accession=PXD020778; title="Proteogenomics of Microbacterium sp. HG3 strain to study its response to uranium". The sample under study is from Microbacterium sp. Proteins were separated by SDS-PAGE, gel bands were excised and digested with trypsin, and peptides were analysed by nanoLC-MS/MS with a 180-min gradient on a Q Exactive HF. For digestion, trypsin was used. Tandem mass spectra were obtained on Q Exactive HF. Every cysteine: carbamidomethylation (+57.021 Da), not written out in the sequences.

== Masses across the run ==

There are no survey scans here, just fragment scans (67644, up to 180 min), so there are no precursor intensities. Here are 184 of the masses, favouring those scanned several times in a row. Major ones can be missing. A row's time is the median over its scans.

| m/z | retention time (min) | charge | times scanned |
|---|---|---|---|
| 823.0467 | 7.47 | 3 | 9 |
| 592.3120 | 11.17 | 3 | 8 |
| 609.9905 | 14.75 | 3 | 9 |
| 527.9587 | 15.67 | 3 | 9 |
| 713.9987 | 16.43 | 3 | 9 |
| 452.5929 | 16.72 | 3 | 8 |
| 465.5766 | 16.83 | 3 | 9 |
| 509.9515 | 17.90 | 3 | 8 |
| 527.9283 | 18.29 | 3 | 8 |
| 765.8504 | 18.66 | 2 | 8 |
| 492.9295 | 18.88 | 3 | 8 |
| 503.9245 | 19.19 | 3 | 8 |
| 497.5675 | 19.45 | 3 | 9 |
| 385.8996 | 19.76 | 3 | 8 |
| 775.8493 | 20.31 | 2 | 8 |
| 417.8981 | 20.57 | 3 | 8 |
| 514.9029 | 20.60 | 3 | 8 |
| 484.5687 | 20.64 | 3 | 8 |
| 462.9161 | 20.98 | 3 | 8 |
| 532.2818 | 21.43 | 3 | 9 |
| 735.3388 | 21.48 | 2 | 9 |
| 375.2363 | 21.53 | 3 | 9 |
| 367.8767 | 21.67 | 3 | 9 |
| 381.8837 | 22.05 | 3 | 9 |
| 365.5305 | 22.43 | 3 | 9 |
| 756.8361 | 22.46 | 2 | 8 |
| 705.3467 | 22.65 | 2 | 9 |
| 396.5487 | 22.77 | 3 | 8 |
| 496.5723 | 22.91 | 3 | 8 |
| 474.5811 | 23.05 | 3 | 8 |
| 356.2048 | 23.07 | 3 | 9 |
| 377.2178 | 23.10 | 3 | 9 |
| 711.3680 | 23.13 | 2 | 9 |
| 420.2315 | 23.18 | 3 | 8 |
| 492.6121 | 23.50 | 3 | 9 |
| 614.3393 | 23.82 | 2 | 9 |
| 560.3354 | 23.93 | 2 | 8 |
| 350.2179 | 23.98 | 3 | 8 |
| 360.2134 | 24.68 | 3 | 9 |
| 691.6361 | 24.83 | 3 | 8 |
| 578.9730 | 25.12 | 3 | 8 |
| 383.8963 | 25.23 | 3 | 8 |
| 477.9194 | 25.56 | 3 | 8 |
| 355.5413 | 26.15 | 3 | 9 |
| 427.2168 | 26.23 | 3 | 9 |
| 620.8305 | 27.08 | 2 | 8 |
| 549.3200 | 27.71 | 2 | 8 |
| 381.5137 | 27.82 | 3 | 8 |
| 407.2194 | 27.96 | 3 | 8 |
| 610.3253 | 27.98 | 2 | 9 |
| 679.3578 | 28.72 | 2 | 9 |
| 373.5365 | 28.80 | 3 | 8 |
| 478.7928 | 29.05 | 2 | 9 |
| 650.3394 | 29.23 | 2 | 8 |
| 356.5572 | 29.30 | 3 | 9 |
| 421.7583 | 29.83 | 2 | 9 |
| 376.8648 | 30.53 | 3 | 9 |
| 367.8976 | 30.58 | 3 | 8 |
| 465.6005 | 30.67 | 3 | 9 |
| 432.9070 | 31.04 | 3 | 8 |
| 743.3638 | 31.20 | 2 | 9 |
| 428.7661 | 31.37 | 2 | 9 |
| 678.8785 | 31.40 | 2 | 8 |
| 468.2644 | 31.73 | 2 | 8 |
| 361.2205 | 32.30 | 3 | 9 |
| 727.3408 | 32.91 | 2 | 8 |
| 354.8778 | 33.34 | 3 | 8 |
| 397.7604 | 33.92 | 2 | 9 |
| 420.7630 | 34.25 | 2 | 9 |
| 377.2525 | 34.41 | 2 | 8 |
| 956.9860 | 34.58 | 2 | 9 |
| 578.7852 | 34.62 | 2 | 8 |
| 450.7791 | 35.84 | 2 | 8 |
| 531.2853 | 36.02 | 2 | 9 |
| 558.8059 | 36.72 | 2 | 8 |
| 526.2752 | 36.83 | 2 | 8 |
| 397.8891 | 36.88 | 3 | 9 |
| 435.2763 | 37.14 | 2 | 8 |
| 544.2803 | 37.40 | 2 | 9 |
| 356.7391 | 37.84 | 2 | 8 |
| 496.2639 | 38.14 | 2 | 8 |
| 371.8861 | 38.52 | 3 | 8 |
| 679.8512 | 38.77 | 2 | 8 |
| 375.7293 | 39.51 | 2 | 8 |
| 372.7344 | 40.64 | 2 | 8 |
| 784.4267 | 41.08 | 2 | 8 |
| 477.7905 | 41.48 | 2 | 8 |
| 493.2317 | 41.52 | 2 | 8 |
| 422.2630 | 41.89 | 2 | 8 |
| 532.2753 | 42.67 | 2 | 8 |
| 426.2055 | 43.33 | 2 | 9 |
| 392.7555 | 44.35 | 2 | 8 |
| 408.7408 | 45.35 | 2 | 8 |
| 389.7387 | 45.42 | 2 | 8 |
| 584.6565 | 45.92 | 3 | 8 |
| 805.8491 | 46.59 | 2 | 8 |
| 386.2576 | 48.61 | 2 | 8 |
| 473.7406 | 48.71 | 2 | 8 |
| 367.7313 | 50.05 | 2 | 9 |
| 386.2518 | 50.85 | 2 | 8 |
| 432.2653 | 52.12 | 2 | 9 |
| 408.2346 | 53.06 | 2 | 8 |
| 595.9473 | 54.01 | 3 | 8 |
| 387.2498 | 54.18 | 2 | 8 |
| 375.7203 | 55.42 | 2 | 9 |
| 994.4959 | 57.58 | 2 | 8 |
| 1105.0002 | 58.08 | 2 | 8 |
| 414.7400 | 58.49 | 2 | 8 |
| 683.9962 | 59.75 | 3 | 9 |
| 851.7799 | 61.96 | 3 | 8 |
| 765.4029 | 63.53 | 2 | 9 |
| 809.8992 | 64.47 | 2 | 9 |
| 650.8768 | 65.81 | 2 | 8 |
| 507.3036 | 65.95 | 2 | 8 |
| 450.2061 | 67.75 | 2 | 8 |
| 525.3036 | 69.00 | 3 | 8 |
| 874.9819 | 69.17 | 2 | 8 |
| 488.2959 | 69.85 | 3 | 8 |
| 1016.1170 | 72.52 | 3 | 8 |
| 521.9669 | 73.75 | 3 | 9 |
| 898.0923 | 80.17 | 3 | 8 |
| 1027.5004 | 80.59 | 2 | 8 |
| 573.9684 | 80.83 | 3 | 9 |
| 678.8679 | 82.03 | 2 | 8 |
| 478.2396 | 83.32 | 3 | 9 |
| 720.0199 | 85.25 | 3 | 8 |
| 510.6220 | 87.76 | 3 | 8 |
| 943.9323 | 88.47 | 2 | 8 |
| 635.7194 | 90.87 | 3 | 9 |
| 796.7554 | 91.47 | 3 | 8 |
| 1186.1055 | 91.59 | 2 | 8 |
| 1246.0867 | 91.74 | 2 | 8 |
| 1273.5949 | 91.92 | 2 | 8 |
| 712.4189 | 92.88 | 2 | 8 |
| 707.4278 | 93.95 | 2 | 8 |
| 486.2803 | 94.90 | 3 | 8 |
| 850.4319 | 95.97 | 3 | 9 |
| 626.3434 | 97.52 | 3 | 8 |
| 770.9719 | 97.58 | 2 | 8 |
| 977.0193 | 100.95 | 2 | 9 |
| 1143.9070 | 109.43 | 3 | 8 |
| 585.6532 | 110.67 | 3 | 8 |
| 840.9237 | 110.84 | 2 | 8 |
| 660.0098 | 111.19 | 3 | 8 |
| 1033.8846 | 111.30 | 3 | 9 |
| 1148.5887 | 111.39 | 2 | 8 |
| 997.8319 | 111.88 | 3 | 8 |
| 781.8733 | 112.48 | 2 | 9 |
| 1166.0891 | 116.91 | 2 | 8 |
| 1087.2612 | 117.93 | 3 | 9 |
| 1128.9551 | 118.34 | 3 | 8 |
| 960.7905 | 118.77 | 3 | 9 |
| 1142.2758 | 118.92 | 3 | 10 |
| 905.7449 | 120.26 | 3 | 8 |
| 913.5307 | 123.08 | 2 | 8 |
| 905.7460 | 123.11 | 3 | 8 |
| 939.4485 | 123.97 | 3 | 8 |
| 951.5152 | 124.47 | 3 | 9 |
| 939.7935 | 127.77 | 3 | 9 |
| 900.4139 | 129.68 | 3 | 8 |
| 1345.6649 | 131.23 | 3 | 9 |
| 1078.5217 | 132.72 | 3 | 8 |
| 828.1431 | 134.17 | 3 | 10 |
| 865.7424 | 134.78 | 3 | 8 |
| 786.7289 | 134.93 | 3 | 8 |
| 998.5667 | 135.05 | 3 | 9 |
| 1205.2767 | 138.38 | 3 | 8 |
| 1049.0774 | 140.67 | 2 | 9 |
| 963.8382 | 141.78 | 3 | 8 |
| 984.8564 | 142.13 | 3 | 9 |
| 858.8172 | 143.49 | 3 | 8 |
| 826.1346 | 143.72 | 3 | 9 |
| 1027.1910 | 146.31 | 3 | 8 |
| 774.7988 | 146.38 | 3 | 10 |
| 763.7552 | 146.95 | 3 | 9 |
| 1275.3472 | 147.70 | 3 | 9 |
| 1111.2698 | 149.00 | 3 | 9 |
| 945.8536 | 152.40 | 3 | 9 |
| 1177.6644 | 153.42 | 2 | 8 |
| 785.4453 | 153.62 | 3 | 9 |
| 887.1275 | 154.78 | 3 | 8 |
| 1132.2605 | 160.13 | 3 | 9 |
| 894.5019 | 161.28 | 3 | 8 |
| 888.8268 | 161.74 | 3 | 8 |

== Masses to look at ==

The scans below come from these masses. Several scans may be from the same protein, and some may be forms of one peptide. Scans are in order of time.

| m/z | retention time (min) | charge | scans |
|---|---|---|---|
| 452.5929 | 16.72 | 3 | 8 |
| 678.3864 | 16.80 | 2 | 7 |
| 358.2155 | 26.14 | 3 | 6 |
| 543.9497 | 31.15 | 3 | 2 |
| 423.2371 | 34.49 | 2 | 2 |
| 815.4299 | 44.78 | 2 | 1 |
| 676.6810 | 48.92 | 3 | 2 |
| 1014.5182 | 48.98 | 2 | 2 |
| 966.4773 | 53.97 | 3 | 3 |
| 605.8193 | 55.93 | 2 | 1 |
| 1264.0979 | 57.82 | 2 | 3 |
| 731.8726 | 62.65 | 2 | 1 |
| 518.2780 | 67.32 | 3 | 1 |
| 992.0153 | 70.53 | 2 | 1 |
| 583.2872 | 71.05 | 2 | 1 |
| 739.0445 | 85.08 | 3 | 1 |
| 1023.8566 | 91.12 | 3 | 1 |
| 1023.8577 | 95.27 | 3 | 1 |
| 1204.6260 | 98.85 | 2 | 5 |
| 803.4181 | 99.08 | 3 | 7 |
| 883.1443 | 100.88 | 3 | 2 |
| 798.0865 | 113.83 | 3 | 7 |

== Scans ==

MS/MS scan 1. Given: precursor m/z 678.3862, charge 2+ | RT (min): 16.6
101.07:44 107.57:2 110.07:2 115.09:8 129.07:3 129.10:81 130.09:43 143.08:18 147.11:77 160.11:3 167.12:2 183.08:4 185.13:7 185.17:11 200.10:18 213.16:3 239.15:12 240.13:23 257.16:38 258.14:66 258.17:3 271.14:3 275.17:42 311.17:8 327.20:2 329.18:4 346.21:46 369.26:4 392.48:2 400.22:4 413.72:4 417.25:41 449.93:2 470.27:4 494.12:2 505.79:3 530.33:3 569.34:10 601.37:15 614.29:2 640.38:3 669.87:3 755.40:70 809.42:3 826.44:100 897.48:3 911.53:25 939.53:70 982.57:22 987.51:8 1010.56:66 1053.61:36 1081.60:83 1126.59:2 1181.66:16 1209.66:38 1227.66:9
Putative peptide: LVRAEADAIAAQK
Match confidence: 0.99
Interpreted peaks:
101.07 44 immonium Q
107.57 2 none
110.07 2 none
115.09 8 internal AA-CO
129.07 3 none
129.10 81 y1-H2O
130.09 43 y1-NH3
143.08 18 internal AA
147.11 77 y1
160.11 3 none
167.12 2 none
183.08 4 none
185.13 7 internal AI
185.17 11 a2
200.10 18 internal AQ
213.16 3 b2
239.15 12 none
240.13 23 none
257.16 38 y2-H2O
258.14 66 y2-NH3
258.17 3 none
271.14 3 internal AAQ
275.17 42 y2
311.17 8 none
327.20 2 none
329.18 4 y3-NH3
346.21 46 y3
369.26 4 b3
392.48 2 none
400.22 4 y4-NH3
413.72 4 b8²⁺
417.25 41 y4
449.93 2 none
470.27 4 b9²⁺
494.12 2 none
505.79 3 b10²⁺
530.33 3 y5
569.34 10 b5
601.37 15 y6
614.29 2 none
640.38 3 b6
669.87 3 precursor-NH3²⁺
755.40 70 b7
809.42 3 none
826.44 100 b8
897.48 3 none
911.53 25 a9
939.53 70 b9
982.57 22 a10
987.51 8 y10
1010.56 66 b10
1053.61 36 a11
1081.60 83 b11
1126.59 2 y11-NH3
1181.66 16 a12
1209.66 38 b12
1227.66 9 none

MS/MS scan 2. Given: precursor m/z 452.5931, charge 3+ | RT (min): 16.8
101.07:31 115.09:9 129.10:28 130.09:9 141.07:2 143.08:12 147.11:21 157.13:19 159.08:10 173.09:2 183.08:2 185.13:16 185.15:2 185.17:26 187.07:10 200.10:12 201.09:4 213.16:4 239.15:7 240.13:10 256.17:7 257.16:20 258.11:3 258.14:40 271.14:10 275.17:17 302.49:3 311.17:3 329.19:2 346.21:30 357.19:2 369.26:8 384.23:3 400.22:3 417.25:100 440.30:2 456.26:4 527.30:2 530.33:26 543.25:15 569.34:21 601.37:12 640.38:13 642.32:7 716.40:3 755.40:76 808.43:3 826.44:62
Same neutral mass as scan 1, in a different charge state and at about the same time. The peaks in common include scan 1's b7, b8, y1, y2, y3, y4, y5 and y6.
Putative peptide: LVRAEADAIAAQK
Match confidence: 0.99
Interpreted peaks:
101.07 31 immonium Q
115.09 9 internal AA-CO
129.10 28 y1-H2O
130.09 9 y1-NH3
141.07 2 none
143.08 12 internal AA
147.11 21 y1
157.13 19 internal AI-CO
159.08 10 internal AD-CO
173.09 2 internal AE-CO
183.08 2 internal AE-H2O
185.13 16 internal AI
185.15 2 none
185.17 26 a2
187.07 10 internal AD
200.10 12 internal AQ
201.09 4 internal AE
213.16 4 b2
239.15 7 none
240.13 10 none
256.17 7 internal AIA
257.16 20 y2-H2O
258.11 3 none
258.14 40 y2-NH3
271.14 10 internal AAQ
275.17 17 y2
302.49 3 none
311.17 3 none
329.19 2 none
346.21 30 y3
357.19 2 internal RAE
369.26 8 b3
384.23 3 internal IAAQ
400.22 3 y4-NH3
417.25 100 y4
440.30 2 b4
456.26 4 internal VRAE
527.30 2 none
530.33 26 y5
543.25 15 none
569.34 21 b5
601.37 12 y6
640.38 13 b6
642.32 7 none
716.40 3 none
755.40 76 b7
808.43 3 b8-H2O
826.44 62 b8

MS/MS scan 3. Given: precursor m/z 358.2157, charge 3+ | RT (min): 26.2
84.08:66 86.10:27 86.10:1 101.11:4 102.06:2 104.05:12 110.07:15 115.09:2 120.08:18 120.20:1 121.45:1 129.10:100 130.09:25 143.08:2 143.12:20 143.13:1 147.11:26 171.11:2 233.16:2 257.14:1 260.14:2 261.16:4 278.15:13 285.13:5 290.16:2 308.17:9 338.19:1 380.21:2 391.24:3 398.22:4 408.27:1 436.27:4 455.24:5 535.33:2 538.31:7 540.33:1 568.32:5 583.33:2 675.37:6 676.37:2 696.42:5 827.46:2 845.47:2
Putative peptide: VKGIHFLMK
Match confidence: 0.99
Interpreted peaks:
84.08 66 immonium K-NH3
86.10 27 immonium L/I
86.10 1 none
101.11 4 immonium K
102.06 2 none
104.05 12 immonium M
110.07 15 immonium H
115.09 2 none
120.08 18 immonium F
120.20 1 none
121.45 1 none
129.10 100 y1-H2O
130.09 25 y1-NH3
143.08 2 none
143.12 20 none
143.13 1 none
147.11 26 y1
171.11 2 none
233.16 2 none
257.14 1 none
260.14 2 y2-H2O
261.16 4 none
278.15 13 y2
285.13 5 none
290.16 2 none
308.17 9 internal GIH
338.19 1 y5²⁺
380.21 2 none
391.24 3 y3
398.22 4 internal IHF
408.27 1 none
436.27 4 internal KGIH
455.24 5 internal GIHF
535.33 2 b5
538.31 7 y4
540.33 1 none
568.32 5 none
583.33 2 none
675.37 6 y5
676.37 2 none
696.42 5 none
827.46 2 none
845.47 2 y7

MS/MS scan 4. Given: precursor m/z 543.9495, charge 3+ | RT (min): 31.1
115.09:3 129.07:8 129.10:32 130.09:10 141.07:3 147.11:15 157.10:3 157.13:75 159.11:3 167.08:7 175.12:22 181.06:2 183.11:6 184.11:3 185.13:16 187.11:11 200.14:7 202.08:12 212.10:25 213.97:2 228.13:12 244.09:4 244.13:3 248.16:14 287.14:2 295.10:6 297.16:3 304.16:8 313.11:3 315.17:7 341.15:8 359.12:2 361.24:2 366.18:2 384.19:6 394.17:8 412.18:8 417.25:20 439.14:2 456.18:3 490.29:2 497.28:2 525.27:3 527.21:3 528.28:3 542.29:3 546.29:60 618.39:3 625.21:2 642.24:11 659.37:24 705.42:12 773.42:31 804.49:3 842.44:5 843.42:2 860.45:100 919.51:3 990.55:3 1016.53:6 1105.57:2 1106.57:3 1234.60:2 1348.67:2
Putative peptide: ALPNEDADVSKEITK
Match confidence: 0.99
Interpreted peaks:
115.09 3 none
129.07 8 none
129.10 32 y1-H2O
130.09 10 y1-NH3
141.07 3 none
147.11 15 y1
157.10 3 none
157.13 75 a2
159.11 3 none
167.08 7 none
175.12 22 none
181.06 2 none
183.11 6 none
184.11 3 none
185.13 16 b2
187.11 11 none
200.14 7 none
202.08 12 none
212.10 25 none
213.97 2 none
228.13 12 none
244.09 4 none
244.13 3 none
248.16 14 y2
287.14 2 none
295.10 6 none
297.16 3 none
304.16 8 none
313.11 3 none
315.17 7 none
341.15 8 internal PNE
359.12 2 internal NED
361.24 2 y3
366.18 2 none
384.19 6 none
394.17 8 none
412.18 8 none
417.25 20 none
439.14 2 none
456.18 3 internal PNED
490.29 2 y4
497.28 2 none
525.27 3 b5
527.21 3 internal PNEDA
528.28 3 none
542.29 3 none
546.29 60 none
618.39 3 y5
625.21 2 none
642.24 11 internal PNEDAD
659.37 24 none
705.42 12 y6
773.42 31 none
804.49 3 y7
842.44 5 none
843.42 2 none
860.45 100 none
919.51 3 y8
990.55 3 y9
1016.53 6 none
1105.57 2 y10
1106.57 3 y10 M+1
1234.60 2 y11
1348.67 2 y12
Likely co-fragmented peptide: AGVSNIEIER (2+), giving b2 129.07; y1 175.12; b3 228.13; y2 304.16; b4 315.17; y3 417.25; b6 542.29; y4 546.29; y5 659.37; y6 773.42; y7 860.45; y9 1016.53

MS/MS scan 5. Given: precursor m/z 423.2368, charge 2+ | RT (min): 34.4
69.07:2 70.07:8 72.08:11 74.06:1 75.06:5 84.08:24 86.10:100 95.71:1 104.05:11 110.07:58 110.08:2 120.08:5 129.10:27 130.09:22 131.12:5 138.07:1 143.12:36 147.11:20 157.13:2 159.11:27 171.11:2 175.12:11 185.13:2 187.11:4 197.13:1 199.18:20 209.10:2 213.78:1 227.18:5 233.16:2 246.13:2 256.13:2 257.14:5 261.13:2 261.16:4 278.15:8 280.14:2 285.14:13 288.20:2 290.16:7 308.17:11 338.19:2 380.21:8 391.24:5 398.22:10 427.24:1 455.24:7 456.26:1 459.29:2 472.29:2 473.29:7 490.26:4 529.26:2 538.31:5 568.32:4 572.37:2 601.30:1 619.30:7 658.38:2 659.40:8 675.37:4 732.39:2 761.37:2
Compared with scan 3, the neutral mass is about 227.17 Da lighter. The peaks in common include that scan's y1, y2, y3, y4, y5 and y5²⁺. Moved by the same mass: that scan's b5 to 308.17 (b3 here).
Putative peptide: GIHFLMK
Match confidence: 0.90
Interpreted peaks:
69.07 2 none
70.07 8 none
72.08 11 none
74.06 1 none
75.06 5 none
84.08 24 immonium K-NH3
86.10 100 immonium L/I
95.71 1 none
104.05 11 immonium M
110.07 58 immonium H
110.08 2 none
120.08 5 immonium F
129.10 27 y1-H2O
130.09 22 y1-NH3
131.12 5 none
138.07 1 none
143.12 36 a2
147.11 20 y1
157.13 2 none
159.11 27 none
171.11 2 b2
175.12 11 none
185.13 2 none
187.11 4 none
197.13 1 none
199.18 20 none
209.10 2 none
213.78 1 none
227.18 5 none
233.16 2 internal FL-CO
246.13 2 none
256.13 2 none
257.14 5 internal HF-CO
261.13 2 y2-NH3
261.16 4 internal FL
278.15 8 y2
280.14 2 none
285.14 13 internal HF
288.20 2 none
290.16 7 b3-H2O
308.17 11 b3
338.19 2 y5²⁺
380.21 8 none
391.24 5 y3
398.22 10 internal IHF
427.24 1 a4
455.24 7 b4
456.26 1 none
459.29 2 none
472.29 2 none
473.29 7 none
490.26 4 none
529.26 2 internal HFLM
538.31 5 y4
568.32 4 b5
572.37 2 none
601.30 1 none
619.30 7 none
658.38 2 none
659.40 8 none
675.37 4 y5
732.39 2 none
761.37 2 none

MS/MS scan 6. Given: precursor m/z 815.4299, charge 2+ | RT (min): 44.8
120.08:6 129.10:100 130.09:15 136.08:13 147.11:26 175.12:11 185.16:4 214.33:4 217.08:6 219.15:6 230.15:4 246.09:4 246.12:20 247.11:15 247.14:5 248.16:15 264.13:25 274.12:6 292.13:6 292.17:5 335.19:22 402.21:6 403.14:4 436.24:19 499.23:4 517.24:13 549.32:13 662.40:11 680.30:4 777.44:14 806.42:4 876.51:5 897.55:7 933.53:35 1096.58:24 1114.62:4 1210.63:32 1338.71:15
Putative peptide: QYKNYGVDILTSTK
Match confidence: 0.99
Interpreted peaks:
120.08 6 none
129.10 100 y1-H2O
130.09 15 y1-NH3
136.08 13 immonium Y
147.11 26 y1
175.12 11 none
185.16 4 none
214.33 4 none
217.08 6 none
219.15 6 none
230.15 4 y2-H2O
246.09 4 none
246.12 20 none
247.11 15 none
247.14 5 none
248.16 15 y2
264.13 25 a2
274.12 6 b2-H2O
292.13 6 b2
292.17 5 internal YK
335.19 22 y3
402.21 6 b3-H2O
403.14 4 none
436.24 19 y4
499.23 4 none
517.24 13 b4-NH3
549.32 13 y5
662.40 11 y6
680.30 4 b5-NH3
777.44 14 y7
806.42 4 precursor-H2O²⁺
876.51 5 y8
897.55 7 none
933.53 35 y9
1096.58 24 y10
1114.62 4 none
1210.63 32 y11
1338.71 15 y12

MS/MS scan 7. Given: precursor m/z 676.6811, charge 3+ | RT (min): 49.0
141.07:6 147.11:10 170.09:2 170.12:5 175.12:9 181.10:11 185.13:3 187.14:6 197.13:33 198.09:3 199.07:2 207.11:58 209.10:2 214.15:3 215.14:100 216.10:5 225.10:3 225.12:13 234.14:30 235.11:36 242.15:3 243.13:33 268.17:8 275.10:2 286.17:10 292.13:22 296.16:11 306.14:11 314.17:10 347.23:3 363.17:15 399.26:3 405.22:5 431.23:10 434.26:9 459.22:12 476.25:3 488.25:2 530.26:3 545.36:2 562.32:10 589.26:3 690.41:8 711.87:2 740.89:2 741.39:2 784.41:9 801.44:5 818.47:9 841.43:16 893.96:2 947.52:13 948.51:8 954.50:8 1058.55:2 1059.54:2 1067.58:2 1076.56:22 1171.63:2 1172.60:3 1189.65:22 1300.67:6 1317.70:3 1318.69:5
Putative peptide: ELAYAYQLEEQKQSLSK
Match confidence: 0.99
Interpreted peaks:
141.07 6 none
147.11 10 y1
170.09 2 none
170.12 5 none
175.12 9 none
181.10 11 none
185.13 3 internal LA
187.14 6 none
197.13 33 none
198.09 3 internal QS-H2O
199.07 2 none
207.11 58 internal AY-CO
209.10 2 none
214.15 3 internal QL-CO
215.14 100 a2
216.10 5 internal QS
225.10 3 none
225.12 13 b2-H2O
234.14 30 y2
235.11 36 internal AY
242.15 3 internal QL
243.13 33 b2
268.17 8 none
275.10 2 none
286.17 10 a3
292.13 22 internal YQ
296.16 11 b3-H2O
306.14 11 internal AYA
314.17 10 b3
347.23 3 y3
363.17 15 internal AYQ
399.26 3 none
405.22 5 internal YQL
431.23 10 none
434.26 9 y4
459.22 12 b4-H2O
476.25 3 internal AYQL
488.25 2 none
530.26 3 b5-H2O
545.36 2 none
562.32 10 y5
589.26 3 none
690.41 8 y6
711.87 2 none
740.89 2 y12²⁺
741.39 2 y12²⁺ M+1
784.41 9 none
801.44 5 y7-NH3
818.47 9 y7
841.43 16 none
893.96 2 none
947.52 13 y8
948.51 8 none
954.50 8 none
1058.55 2 y9-H2O
1059.54 2 y9-NH3
1067.58 2 none
1076.56 22 y9
1171.63 2 y10-H2O
1172.60 3 none
1189.65 22 y10
1300.67 6 y11-NH3
1317.70 3 y11
1318.69 5 none

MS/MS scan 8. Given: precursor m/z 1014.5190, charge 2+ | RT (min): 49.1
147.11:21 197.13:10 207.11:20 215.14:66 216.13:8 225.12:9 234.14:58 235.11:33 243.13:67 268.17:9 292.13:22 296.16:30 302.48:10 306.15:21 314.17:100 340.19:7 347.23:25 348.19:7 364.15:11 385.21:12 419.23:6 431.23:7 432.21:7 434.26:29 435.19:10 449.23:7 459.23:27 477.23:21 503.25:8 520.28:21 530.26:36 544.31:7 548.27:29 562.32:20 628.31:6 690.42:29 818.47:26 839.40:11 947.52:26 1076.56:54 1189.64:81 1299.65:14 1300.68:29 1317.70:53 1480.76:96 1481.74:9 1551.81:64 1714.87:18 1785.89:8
The same neutral mass as scan 7, at another charge and at about the same time. The peaks in common include that scan's y4, y5, y6, y7, y8, y9, y10 and y11.
Putative peptide: ELAYAYQLEEQKQSLSK
Match confidence: 0.99
Interpreted peaks:
147.11 21 y1
197.13 10 none
207.11 20 internal AY-CO
215.14 66 a2
216.13 8 y2-H2O
225.12 9 b2-H2O
234.14 58 y2
235.11 33 internal AY
243.13 67 b2
268.17 9 none
292.13 22 internal YQ
296.16 30 b3-H2O
302.48 10 none
306.15 21 internal AYA
314.17 100 b3
340.19 7 none
347.23 25 y3
348.19 7 internal LAY
364.15 11 none
385.21 12 none
419.23 6 internal LAYA
431.23 7 none
432.21 7 none
434.26 29 y4
435.19 10 none
449.23 7 none
459.23 27 b4-H2O
477.23 21 b4
503.25 8 none
520.28 21 a5
530.26 36 b5-H2O
544.31 7 y5-H2O
548.27 29 b5
562.32 20 y5
628.31 6 none
690.42 29 y6
818.47 26 y7
839.40 11 b7
947.52 26 y8
1076.56 54 y9
1189.64 81 y10
1299.65 14 none
1300.68 29 y11-NH3
1317.70 53 y11
1480.76 96 y12
1481.74 9 none
1551.81 64 y13
1714.87 18 y14
1785.89 8 y15

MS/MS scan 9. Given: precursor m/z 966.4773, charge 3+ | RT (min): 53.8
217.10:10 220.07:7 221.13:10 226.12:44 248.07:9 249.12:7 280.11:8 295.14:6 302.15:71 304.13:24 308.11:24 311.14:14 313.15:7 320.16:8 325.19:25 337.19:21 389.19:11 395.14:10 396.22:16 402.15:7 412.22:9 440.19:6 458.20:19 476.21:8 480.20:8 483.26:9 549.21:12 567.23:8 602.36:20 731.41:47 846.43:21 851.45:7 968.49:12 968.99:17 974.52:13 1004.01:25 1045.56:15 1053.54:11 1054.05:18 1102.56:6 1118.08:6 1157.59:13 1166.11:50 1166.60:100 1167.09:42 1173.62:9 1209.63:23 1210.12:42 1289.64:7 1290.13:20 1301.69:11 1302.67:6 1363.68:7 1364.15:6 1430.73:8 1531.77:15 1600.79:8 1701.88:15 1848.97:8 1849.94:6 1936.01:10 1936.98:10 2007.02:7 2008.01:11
Putative peptide: ATFCSPQVASFGLTEQQAKDEGREIK
Match confidence: 0.99
Interpreted peaks:
217.10 10 none
220.07 7 internal CS-CO
221.13 10 internal TF-CO
226.12 44 internal PQ
248.07 9 internal CS
249.12 7 internal TF
280.11 8 internal FC-CO
295.14 6 internal SPQ-H2O
302.15 71 b3-H2O
304.13 24 none
308.11 24 internal FC
311.14 14 none
313.15 7 internal SPQ
320.16 8 b3
325.19 25 internal PQV
337.19 21 none
389.19 11 none
395.14 10 internal FCS
396.22 16 internal PQVA
402.15 7 none
412.22 9 internal SPQV
440.19 6 none
458.20 19 internal DEGR
476.21 8 none
480.20 8 b4
483.26 9 internal PQVAS
549.21 12 b5-H2O
567.23 8 b5
602.36 20 y5
731.41 47 y6
846.43 21 y7
851.45 7 y15²⁺
968.49 12 y17²⁺
968.99 17 y17²⁺ M+1
974.52 13 y8
1004.01 25 y18²⁺
1045.56 15 y9
1053.54 11 y19²⁺
1054.05 18 y19²⁺ M+1
1102.56 6 none
1118.08 6 none
1157.59 13 y21-NH3²⁺
1166.11 50 y21²⁺
1166.60 100 none
1167.09 42 none
1173.62 9 y10
1209.63 23 y22²⁺
1210.12 42 y22²⁺ M+1
1289.64 7 y23²⁺
1290.13 20 y23²⁺ M+1
1301.69 11 y11
1302.67 6 none
1363.68 7 none
1364.15 6 none
1430.73 8 y12
1531.77 15 y13
1600.79 8 none
1701.88 15 y15
1848.97 8 y16
1849.94 6 none
1936.01 10 y17
1936.98 10 none
2007.02 7 y18
2008.01 11 y18 M+1

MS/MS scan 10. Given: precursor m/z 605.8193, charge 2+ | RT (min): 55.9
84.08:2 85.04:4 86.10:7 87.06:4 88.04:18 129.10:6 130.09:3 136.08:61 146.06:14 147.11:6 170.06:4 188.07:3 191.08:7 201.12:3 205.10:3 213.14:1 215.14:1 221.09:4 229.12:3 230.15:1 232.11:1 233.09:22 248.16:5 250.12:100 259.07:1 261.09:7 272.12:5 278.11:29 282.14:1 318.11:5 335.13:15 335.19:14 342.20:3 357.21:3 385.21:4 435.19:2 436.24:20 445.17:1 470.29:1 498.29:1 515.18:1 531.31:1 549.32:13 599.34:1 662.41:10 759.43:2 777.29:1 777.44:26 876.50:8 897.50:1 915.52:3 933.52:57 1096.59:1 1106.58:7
Relative to scan 6, this peptide measures about 419.22 Da lighter. The peaks in common include that scan's y3, y4, y5, y6, y7, y8, y9 and y10.
Putative peptide: NYGVDILTSTK
Match confidence: 0.99
Interpreted peaks:
84.08 2 immonium K-NH3
85.04 4 none
86.10 7 immonium L/I
87.06 4 a1
88.04 18 immonium D
129.10 6 y1-H2O
130.09 3 y1-NH3
136.08 61 immonium Y
146.06 14 none
147.11 6 y1
170.06 4 none
188.07 3 none
191.08 7 none
201.12 3 internal DI-CO
205.10 3 none
213.14 1 none
215.14 1 internal LT
221.09 4 internal YG
229.12 3 internal DI
230.15 1 y2-H2O
232.11 1 none
233.09 22 none
248.16 5 y2
250.12 100 a2
259.07 1 none
261.09 7 b2-NH3
272.12 5 internal GVD
278.11 29 b2
282.14 1 none
318.11 5 b3-NH3
335.13 15 b3
335.19 14 y3
342.20 3 internal DIL
357.21 3 none
385.21 4 internal GVDI
435.19 2 internal YGVD
436.24 20 y4
445.17 1 none
470.29 1 none
498.29 1 none
515.18 1 none
531.31 1 y5-H2O
549.32 13 y5
599.34 1 none
662.41 10 y6
759.43 2 y7-H2O
777.29 1 none
777.44 26 y7
876.50 8 y8
897.50 1 none
915.52 3 y9-H2O
933.52 57 y9
1096.59 1 y10
1106.58 7 none

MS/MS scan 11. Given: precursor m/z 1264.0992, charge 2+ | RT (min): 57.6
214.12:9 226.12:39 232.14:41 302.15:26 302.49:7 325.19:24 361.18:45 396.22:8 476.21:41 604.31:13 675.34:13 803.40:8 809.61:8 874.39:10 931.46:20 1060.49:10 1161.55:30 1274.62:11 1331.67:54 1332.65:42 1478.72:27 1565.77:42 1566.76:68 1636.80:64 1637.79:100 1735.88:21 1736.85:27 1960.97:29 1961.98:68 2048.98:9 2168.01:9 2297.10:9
Against scan 9, the neutral mass is about 370.23 Da lighter. Moved by the same mass: scan 9's y5 to 232.14 (y2 here), y6 to 361.18 (y3 here), y7 to 476.21 (y4 here), y8 to 604.31 (y5 here), y9 to 675.34 (y6 here).
Putative peptide: ATFCSPQVASFGLTEQQAKDEGR
Match confidence: 0.99
Interpreted peaks:
214.12 9 none
226.12 39 internal PQ
232.14 41 y2
302.15 26 b3-H2O
302.49 7 none
325.19 24 internal PQV
361.18 45 y3
396.22 8 internal PQVA
476.21 41 y4
604.31 13 y5
675.34 13 y6
803.40 8 y7
809.61 8 none
874.39 10 b8-NH3
931.46 20 y8
1060.49 10 y9
1161.55 30 y10
1274.62 11 y11
1331.67 54 y12
1332.65 42 none
1478.72 27 y13
1565.77 42 y14
1566.76 68 y14 M+1
1636.80 64 y15
1637.79 100 y15 M+1
1735.88 21 y16
1736.85 27 none
1960.97 29 y18
1961.98 68 none
2048.98 9 none
2168.01 9 none
2297.10 9 none

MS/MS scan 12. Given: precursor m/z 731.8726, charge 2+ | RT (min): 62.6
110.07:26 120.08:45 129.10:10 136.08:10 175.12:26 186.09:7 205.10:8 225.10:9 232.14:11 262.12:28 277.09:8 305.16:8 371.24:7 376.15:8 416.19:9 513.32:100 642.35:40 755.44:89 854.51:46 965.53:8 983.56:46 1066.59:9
Putative peptide: FGGAM[+15.9949]EVLEPALGR
Match confidence: 0.85
Lower-ranked matches: FGGAM[+15.9949]EVLEPGIAR (prob. 0.10)
Interpreted peaks, assuming the first:
110.07 26 none
120.08 45 immonium F
129.10 10 none
136.08 10 none
175.12 26 y1
186.09 7 internal GGA
205.10 8 b2
225.10 9 none
232.14 11 y2
262.12 28 b3
277.09 8 internal M[+15.9949]E
305.16 8 none
371.24 7 none
376.15 8 internal M[+15.9949]EV
416.19 9 b5-CH4SO
513.32 100 y5
642.35 40 y6
755.44 89 y7
854.51 46 y8
965.53 8 y9-H2O
983.56 46 y9
1066.59 9 y10-CH4SO

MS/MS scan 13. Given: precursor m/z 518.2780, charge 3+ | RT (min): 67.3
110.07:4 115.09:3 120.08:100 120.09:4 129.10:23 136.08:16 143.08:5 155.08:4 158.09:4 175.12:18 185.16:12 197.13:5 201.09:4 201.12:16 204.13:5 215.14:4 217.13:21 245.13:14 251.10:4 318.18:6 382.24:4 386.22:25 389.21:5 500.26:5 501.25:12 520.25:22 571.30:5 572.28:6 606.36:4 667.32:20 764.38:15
Putative peptide: EIKVATFPFMANGK
Match confidence: 0.90
Interpreted peaks:
110.07 4 none
115.09 3 none
120.08 100 immonium F
120.09 4 none
129.10 23 y1-H2O
136.08 16 none
143.08 5 none
155.08 4 none
158.09 4 none
175.12 18 none
185.16 12 none
197.13 5 none
201.09 4 none
201.12 16 none
204.13 5 y2
215.14 4 a2
217.13 21 internal FP-CO
245.13 14 internal FP
251.10 4 none
318.18 6 y3
382.24 4 none
386.22 25 b7-H2O²⁺
389.21 5 y4
500.26 5 none
501.25 12 none
520.25 22 y5
571.30 5 none
572.28 6 none
606.36 4 none
667.32 20 y6
764.38 15 y7

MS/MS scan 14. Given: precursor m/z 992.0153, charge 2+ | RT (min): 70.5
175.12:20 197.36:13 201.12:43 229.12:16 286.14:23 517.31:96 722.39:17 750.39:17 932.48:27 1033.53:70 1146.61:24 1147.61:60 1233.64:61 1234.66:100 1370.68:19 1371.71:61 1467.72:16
Putative peptide: DLGLDVHSITATGADGAITR
Match confidence: 0.90
Interpreted peaks:
175.12 20 y1
197.36 13 none
201.12 43 a2
229.12 16 b2
286.14 23 b3
517.31 96 y5
722.39 17 none
750.39 17 none
932.48 27 y10
1033.53 70 y11
1146.61 24 y12
1147.61 60 none
1233.64 61 y13
1234.66 100 none
1370.68 19 y14
1371.71 61 none
1467.72 16 none

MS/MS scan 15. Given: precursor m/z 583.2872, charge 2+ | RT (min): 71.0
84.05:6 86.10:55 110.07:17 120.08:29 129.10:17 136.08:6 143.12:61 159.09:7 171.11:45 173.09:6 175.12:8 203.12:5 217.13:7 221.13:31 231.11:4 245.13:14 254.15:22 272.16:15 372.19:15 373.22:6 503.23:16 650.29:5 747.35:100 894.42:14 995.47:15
Putative peptide: VATFPFMAN[-17.0265]GK
Match confidence: 0.70
Interpreted peaks:
84.05 6 none
86.10 55 none
110.07 17 none
120.08 29 immonium F
129.10 17 y1-H2O
136.08 6 none
143.12 61 a2
159.09 7 none
171.11 45 b2
173.09 6 internal AT
175.12 8 none
203.12 5 none
217.13 7 internal FP-CO
221.13 31 none
231.11 4 none
245.13 14 internal FP
254.15 22 b3-H2O
272.16 15 b3
372.19 15 y4
373.22 6 none
503.23 16 y5
650.29 5 y6
747.35 100 y7
894.42 14 y8
995.47 15 y9

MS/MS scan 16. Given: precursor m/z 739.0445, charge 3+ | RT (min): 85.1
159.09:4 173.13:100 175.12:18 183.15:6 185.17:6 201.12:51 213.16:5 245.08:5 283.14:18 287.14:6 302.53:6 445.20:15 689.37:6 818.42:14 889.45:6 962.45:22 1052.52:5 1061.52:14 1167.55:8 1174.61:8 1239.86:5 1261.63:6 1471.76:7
Putative peptide: SLEDIADPLSLVGSGEKEAER
Match confidence: 0.90
Interpreted peaks:
159.09 4 none
173.13 100 a2
175.12 18 y1
183.15 6 none
185.17 6 internal LV-CO
201.12 51 b2
213.16 5 internal LV
245.08 5 internal ED
283.14 18 none
287.14 6 y2-NH3
302.53 6 none
445.20 15 b4
689.37 6 none
818.42 14 y7
889.45 6 none
962.45 22 y9
1052.52 5 none
1061.52 14 y10
1167.55 8 none
1174.61 8 y11
1239.86 5 none
1261.63 6 y12
1471.76 7 y14

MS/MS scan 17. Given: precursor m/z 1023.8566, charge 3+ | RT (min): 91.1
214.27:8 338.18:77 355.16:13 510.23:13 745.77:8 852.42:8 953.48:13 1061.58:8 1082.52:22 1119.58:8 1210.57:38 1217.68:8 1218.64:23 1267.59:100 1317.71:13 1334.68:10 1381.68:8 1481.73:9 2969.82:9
Putative peptide: LQ[+0.9840]LAHVAEAQGVVAAETIGGAETQTLGDYR
Match confidence: 0.50
Lower-ranked matches: LQLAHVAEAQ[+0.9840]GVVAAETIGGAETQTLGDYR (prob. 0.35)
Interpreted peaks, assuming the first:
214.27 8 none
338.18 77 y2
355.16 13 none
510.23 13 y4
745.77 8 none
852.42 8 y7
953.48 13 y8
1061.58 8 none
1082.52 22 y9
1119.58 8 b11
1210.57 38 y11
1217.68 8 none
1218.64 23 b12
1267.59 100 y12
1317.71 13 b13
1334.68 10 none
1381.68 8 none
1481.73 9 y14
2969.82 9 none

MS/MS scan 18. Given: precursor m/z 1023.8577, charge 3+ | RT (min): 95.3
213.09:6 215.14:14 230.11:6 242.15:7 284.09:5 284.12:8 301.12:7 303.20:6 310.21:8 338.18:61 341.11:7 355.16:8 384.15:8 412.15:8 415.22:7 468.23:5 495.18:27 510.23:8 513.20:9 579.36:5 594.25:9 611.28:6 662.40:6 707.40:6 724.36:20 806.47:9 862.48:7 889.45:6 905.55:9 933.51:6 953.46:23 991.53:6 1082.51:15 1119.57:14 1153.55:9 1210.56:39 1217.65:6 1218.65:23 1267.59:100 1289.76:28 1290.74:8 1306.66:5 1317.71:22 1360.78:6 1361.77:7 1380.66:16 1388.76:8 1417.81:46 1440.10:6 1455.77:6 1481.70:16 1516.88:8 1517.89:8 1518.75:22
Putative peptide: LQLAHVAEAQ[+0.9840]GVVAAETIGGAETQTLGDYR
Match confidence: 0.95
Interpreted peaks:
213.09 6 none
215.14 14 internal TI
230.11 6 internal TQ
242.15 7 b2
284.09 5 none
284.12 8 none
301.12 7 none
303.20 6 none
310.21 8 none
338.18 61 y2
341.11 7 none
355.16 8 none
384.15 8 none
412.15 8 none
415.22 7 internal AETI
468.23 5 y8-H2O²⁺
495.18 27 none
510.23 8 y4
513.20 9 none
579.36 5 none
594.25 9 none
611.28 6 none
662.40 6 b6
707.40 6 none
724.36 20 y6
806.47 9 none
862.48 7 b8
889.45 6 none
905.55 9 none
933.51 6 b9
953.46 23 y8
991.53 6 none
1082.51 15 y9
1119.57 14 b11
1153.55 9 y10
1210.56 39 y11
1217.65 6 none
1218.65 23 b12
1267.59 100 y12
1289.76 28 none
1290.74 8 none
1306.66 5 none
1317.71 22 b13
1360.78 6 none
1361.77 7 none
1380.66 16 y13
1388.76 8 b14
1417.81 46 none
1440.10 6 none
1455.77 6 none
1481.70 16 y14
1516.88 8 none
1517.89 8 none
1518.75 22 none

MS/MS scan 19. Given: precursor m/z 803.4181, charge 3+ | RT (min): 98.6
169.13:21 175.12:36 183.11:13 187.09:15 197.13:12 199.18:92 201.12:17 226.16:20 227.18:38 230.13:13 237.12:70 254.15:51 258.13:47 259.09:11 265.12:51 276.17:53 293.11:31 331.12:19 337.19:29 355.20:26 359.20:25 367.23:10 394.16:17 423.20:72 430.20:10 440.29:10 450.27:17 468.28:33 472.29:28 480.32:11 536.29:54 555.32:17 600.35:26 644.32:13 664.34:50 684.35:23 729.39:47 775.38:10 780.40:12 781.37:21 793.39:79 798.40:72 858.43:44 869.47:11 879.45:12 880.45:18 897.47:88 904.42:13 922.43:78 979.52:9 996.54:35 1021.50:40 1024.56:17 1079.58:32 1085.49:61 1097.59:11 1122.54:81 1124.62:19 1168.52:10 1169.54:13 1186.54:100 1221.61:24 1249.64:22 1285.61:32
Putative peptide: LLPGVTLSENVVTYEEQIM[+15.9949]TR
Match confidence: 0.99
Interpreted peaks:
169.13 21 none
175.12 36 y1
183.11 13 none
187.09 15 none
197.13 12 none
199.18 92 a2
201.12 17 none
226.16 20 none
227.18 38 b2
230.13 13 none
237.12 70 none
254.15 51 internal PGV
258.13 47 none
259.09 11 none
265.12 51 none
276.17 53 y2
293.11 31 none
331.12 19 internal SEN
337.19 29 none
355.20 26 internal PGVT
359.20 25 y3-CH4SO
367.23 10 internal LPGV
394.16 17 internal TYE
423.20 72 y3
430.20 10 internal SENV
440.29 10 none
450.27 17 none
468.28 33 internal PGVTL
472.29 28 y4-CH4SO
480.32 11 b5
536.29 54 y4
555.32 17 internal PGVTLS
600.35 26 y5-CH4SO
644.32 13 none
664.34 50 y5
684.35 23 none
729.39 47 y6-CH4SO
775.38 10 y6-H2O
780.40 12 none
781.37 21 none
793.39 79 y6
798.40 72 none
858.43 44 y7-CH4SO
869.47 11 none
879.45 12 none
880.45 18 none
897.47 88 none
904.42 13 y7-H2O
922.43 78 y7
979.52 9 none
996.54 35 none
1021.50 40 y8-CH4SO
1024.56 17 b10
1079.58 32 none
1085.49 61 y8
1097.59 11 none
1122.54 81 y9-CH4SO
1124.62 19 none
1168.52 10 y9-H2O
1169.54 13 none
1186.54 100 y9
1221.61 24 y10-CH4SO
1249.64 22 none
1285.61 32 y10

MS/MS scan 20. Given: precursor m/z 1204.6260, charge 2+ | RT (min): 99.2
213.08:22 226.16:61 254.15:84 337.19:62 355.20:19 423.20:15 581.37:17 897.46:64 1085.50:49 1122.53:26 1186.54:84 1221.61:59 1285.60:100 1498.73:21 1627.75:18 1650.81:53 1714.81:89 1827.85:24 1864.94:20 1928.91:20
Same neutral mass as scan 19, at another charge. The peaks in common include scan 19's y3, y8, y9 and y10.
Putative peptide: LLPGVTLSENVVTYEEQIM[+15.9949]TR
Match confidence: 0.90
Interpreted peaks:
213.08 22 none
226.16 61 none
254.15 84 internal PGV
337.19 62 none
355.20 19 internal PGVT
423.20 15 y3
581.37 17 b6
897.46 64 none
1085.50 49 y8
1122.53 26 y9-CH4SO
1186.54 84 y9
1221.61 59 y10-CH4SO
1285.60 100 y10
1498.73 21 y12
1627.75 18 y13
1650.81 53 none
1714.81 89 y14
1827.85 24 y15
1864.94 20 none
1928.91 20 y16

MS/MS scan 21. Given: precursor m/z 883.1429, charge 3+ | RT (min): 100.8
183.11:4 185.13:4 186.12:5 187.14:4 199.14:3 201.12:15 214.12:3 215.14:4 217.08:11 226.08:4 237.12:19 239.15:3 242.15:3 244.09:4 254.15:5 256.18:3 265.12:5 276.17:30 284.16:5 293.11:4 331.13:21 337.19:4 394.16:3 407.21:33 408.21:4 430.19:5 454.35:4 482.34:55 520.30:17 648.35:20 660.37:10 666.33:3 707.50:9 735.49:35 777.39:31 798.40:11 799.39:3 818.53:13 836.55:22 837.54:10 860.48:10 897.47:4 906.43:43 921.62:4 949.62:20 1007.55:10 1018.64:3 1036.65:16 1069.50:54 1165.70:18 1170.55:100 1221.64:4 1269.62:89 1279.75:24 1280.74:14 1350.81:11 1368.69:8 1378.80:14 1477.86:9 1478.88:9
Putative peptide: VRLLPGVTLSENVVTYEEQIMTR
Match confidence: 0.99
Interpreted peaks:
183.11 4 internal VT-H2O
185.13 4 none
186.12 5 internal NV-CO
187.14 4 internal TL-CO
199.14 3 internal VV
201.12 15 internal VT
214.12 3 internal NV
215.14 4 internal TL
217.08 11 internal SE
226.08 4 internal EN-H2O
237.12 19 internal TY-CO
239.15 3 b2-NH3
242.15 3 internal QI
244.09 4 internal EN
254.15 5 internal PGV
256.18 3 b2
265.12 5 internal TY
276.17 30 y2
284.16 5 none
293.11 4 internal YE
331.13 21 internal SEN
337.19 4 none
394.16 3 internal TYE
407.21 33 y3
408.21 4 none
430.19 5 internal SENV
454.35 4 a4
482.34 55 b4
520.30 17 y4
648.35 20 y5
660.37 10 none
666.33 3 none
707.50 9 a7
735.49 35 b7
777.39 31 y6
798.40 11 none
799.39 3 none
818.53 13 b8-H2O
836.55 22 none
837.54 10 none
860.48 10 none
897.47 4 none
906.43 43 y7
921.62 4 a9
949.62 20 b9
1007.55 10 none
1018.64 3 b10-H2O
1036.65 16 b10
1069.50 54 y8
1165.70 18 b11
1170.55 100 y9
1221.64 4 none
1269.62 89 y10
1279.75 24 b12
1280.74 14 none
1350.81 11 a13
1368.69 8 y11
1378.80 14 b13
1477.86 9 b14
1478.88 9 none

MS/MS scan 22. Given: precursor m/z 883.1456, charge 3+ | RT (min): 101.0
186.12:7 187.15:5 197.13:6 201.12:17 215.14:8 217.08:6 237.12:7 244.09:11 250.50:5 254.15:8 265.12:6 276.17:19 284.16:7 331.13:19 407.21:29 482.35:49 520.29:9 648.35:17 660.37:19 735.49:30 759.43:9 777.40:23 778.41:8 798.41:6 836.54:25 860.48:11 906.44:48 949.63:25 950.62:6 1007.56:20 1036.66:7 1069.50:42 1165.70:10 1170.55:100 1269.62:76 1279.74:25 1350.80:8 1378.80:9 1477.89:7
The same precursor as scan 21 and at about the same time. Recurring here: that scan's y3, y4, y5, y6, y7, y8, y9 and y10.
Putative peptide: VRLLPGVTLSENVVTYEEQIMTR
Match confidence: 0.99
Interpreted peaks:
186.12 7 none
187.15 5 internal TL-CO
197.13 6 internal TL-H2O
201.12 17 internal VT
215.14 8 internal TL
217.08 6 internal SE
237.12 7 internal TY-CO
244.09 11 internal EN
250.50 5 none
254.15 8 internal PGV
265.12 6 internal TY
276.17 19 y2
284.16 7 none
331.13 19 internal SEN
407.21 29 y3
482.35 49 b4
520.29 9 y4
648.35 17 y5
660.37 19 none
735.49 30 b7
759.43 9 none
777.40 23 y6
778.41 8 none
798.41 6 none
836.54 25 b8
860.48 11 none
906.44 48 y7
949.63 25 b9
950.62 6 none
1007.56 20 none
1036.66 7 b10
1069.50 42 y8
1165.70 10 b11
1170.55 100 y9
1269.62 76 y10
1279.74 25 b12
1350.80 8 none
1378.80 9 b13
1477.89 7 b14

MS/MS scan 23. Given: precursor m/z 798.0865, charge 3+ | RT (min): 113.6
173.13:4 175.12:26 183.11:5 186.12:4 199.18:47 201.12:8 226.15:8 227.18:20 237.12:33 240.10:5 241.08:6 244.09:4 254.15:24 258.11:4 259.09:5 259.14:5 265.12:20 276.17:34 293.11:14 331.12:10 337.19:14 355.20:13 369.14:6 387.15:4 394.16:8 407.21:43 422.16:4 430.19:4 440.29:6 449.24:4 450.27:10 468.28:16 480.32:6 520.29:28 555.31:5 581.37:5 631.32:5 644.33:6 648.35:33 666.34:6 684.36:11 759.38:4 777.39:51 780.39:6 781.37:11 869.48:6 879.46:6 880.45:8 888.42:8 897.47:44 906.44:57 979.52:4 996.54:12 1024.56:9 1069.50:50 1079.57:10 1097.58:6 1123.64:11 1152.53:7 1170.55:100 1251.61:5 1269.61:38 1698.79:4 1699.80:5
Compared with scan 19, the neutral mass is about 15.99 Da lighter. Recurring here: scan 19's b2, b5, b10, y1 and y2. Shifted by that mass: scan 19's y3 to 407.21, y4 to 520.29, y5 to 648.35, y6 to 777.39, y7 to 906.44.
Putative peptide: LLPGVTLSENVVTYEEQIMTR
Match confidence: 0.99
Interpreted peaks:
173.13 4 internal VT-CO
175.12 26 y1
183.11 5 internal VT-H2O
186.12 4 none
199.18 47 a2
201.12 8 internal VT
226.15 8 none
227.18 20 b2
237.12 33 internal TY-CO
240.10 5 internal EQ-H2O
241.08 6 internal EE-H2O
244.09 4 internal EN
254.15 24 internal PGV
258.11 4 internal EQ
259.09 5 internal EE
259.14 5 y2-NH3
265.12 20 internal TY
276.17 34 y2
293.11 14 internal YE
331.12 10 internal SEN
337.19 14 none
355.20 13 internal PGVT
369.14 6 internal EEQ-H2O
387.15 4 internal EEQ
394.16 8 internal TYE
407.21 43 y3
422.16 4 internal YEE
430.19 4 internal SENV
440.29 6 none
449.24 4 none
450.27 10 none
468.28 16 internal PGVTL
480.32 6 b5
520.29 28 y4
555.31 5 internal PGVTLS
581.37 5 b6
631.32 5 y5-NH3
644.33 6 none
648.35 33 y5
666.34 6 none
684.36 11 none
759.38 4 y6-H2O
777.39 51 y6
780.39 6 none
781.37 11 none
869.48 6 none
879.46 6 none
880.45 8 none
888.42 8 y7-H2O
897.47 44 none
906.44 57 y7
979.52 4 none
996.54 12 none
1024.56 9 b10
1069.50 50 y8
1079.57 10 none
1097.58 6 none
1123.64 11 b11
1152.53 7 y9-H2O
1170.55 100 y9
1251.61 5 y10-H2O
1269.61 38 y10
1698.79 4 y14
1699.80 5 y14 M+1

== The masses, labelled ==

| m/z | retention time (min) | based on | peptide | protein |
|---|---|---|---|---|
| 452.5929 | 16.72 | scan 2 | LVRAEADAIAAQK | - |
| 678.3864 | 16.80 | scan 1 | LVRAEADAIAAQK | - |
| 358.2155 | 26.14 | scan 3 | VKGIHFLMK | lpdA |
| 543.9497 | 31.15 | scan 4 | ALPNEDADVSKEITK | lpdA |
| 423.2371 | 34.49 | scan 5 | GIHFLMK | lpdA |
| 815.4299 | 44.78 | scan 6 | QYKNYGVDILTSTK | lpdA |
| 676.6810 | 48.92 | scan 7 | ELAYAYQLEEQKQSLSK | - |
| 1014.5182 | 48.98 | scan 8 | ELAYAYQLEEQKQSLSK | - |
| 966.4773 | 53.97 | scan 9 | ATFCSPQVASFGLTEQQAKDEGREIK | lpdA |
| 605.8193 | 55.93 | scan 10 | NYGVDILTSTK | lpdA |
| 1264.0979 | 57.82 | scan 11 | ATFCSPQVASFGLTEQQAKDEGR | lpdA |
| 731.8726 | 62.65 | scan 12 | FGGAM[+15.9949]EVLEPALGR | - |
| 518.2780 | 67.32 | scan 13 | EIKVATFPFMANGK | lpdA |
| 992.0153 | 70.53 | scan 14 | DLGLDVHSITATGADGAITR | - |
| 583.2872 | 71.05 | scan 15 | VATFPFMAN[-17.0265]GK (uncertain) | lpdA, if the peptide is right |
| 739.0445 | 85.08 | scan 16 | SLEDIADPLSLVGSGEKEAER | - |
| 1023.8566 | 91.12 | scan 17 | LQ[+0.9840]LAHVAEAQGVVAAETIGGAETQTLGDYR (only a guess) | lpdA, if the peptide is right |
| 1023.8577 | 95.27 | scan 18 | LQLAHVAEAQ[+0.9840]GVVAAETIGGAETQTLGDYR | lpdA |
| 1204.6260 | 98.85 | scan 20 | LLPGVTLSENVVTYEEQIM[+15.9949]TR | lpdA |
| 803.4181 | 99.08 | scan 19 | LLPGVTLSENVVTYEEQIM[+15.9949]TR | lpdA |
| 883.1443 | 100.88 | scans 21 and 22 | VRLLPGVTLSENVVTYEEQIMTR | lpdA |
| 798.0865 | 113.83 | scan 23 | LLPGVTLSENVVTYEEQIMTR | lpdA |

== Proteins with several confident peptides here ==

- Scans 3, 4, 5, 6, 9, 10, 11, 13, 18, 19, 20, 21, 22 and 23: 11 peptides of Dihydrolipoyl dehydrogenase (lpdA, A0ACD4B9U1, Microbacterium maritypicum). These scans cover residues 94-102, 146-168, 206-234, 315-344 and 349-385 of its 465 residues. Scans 15 and 17 may belong here too.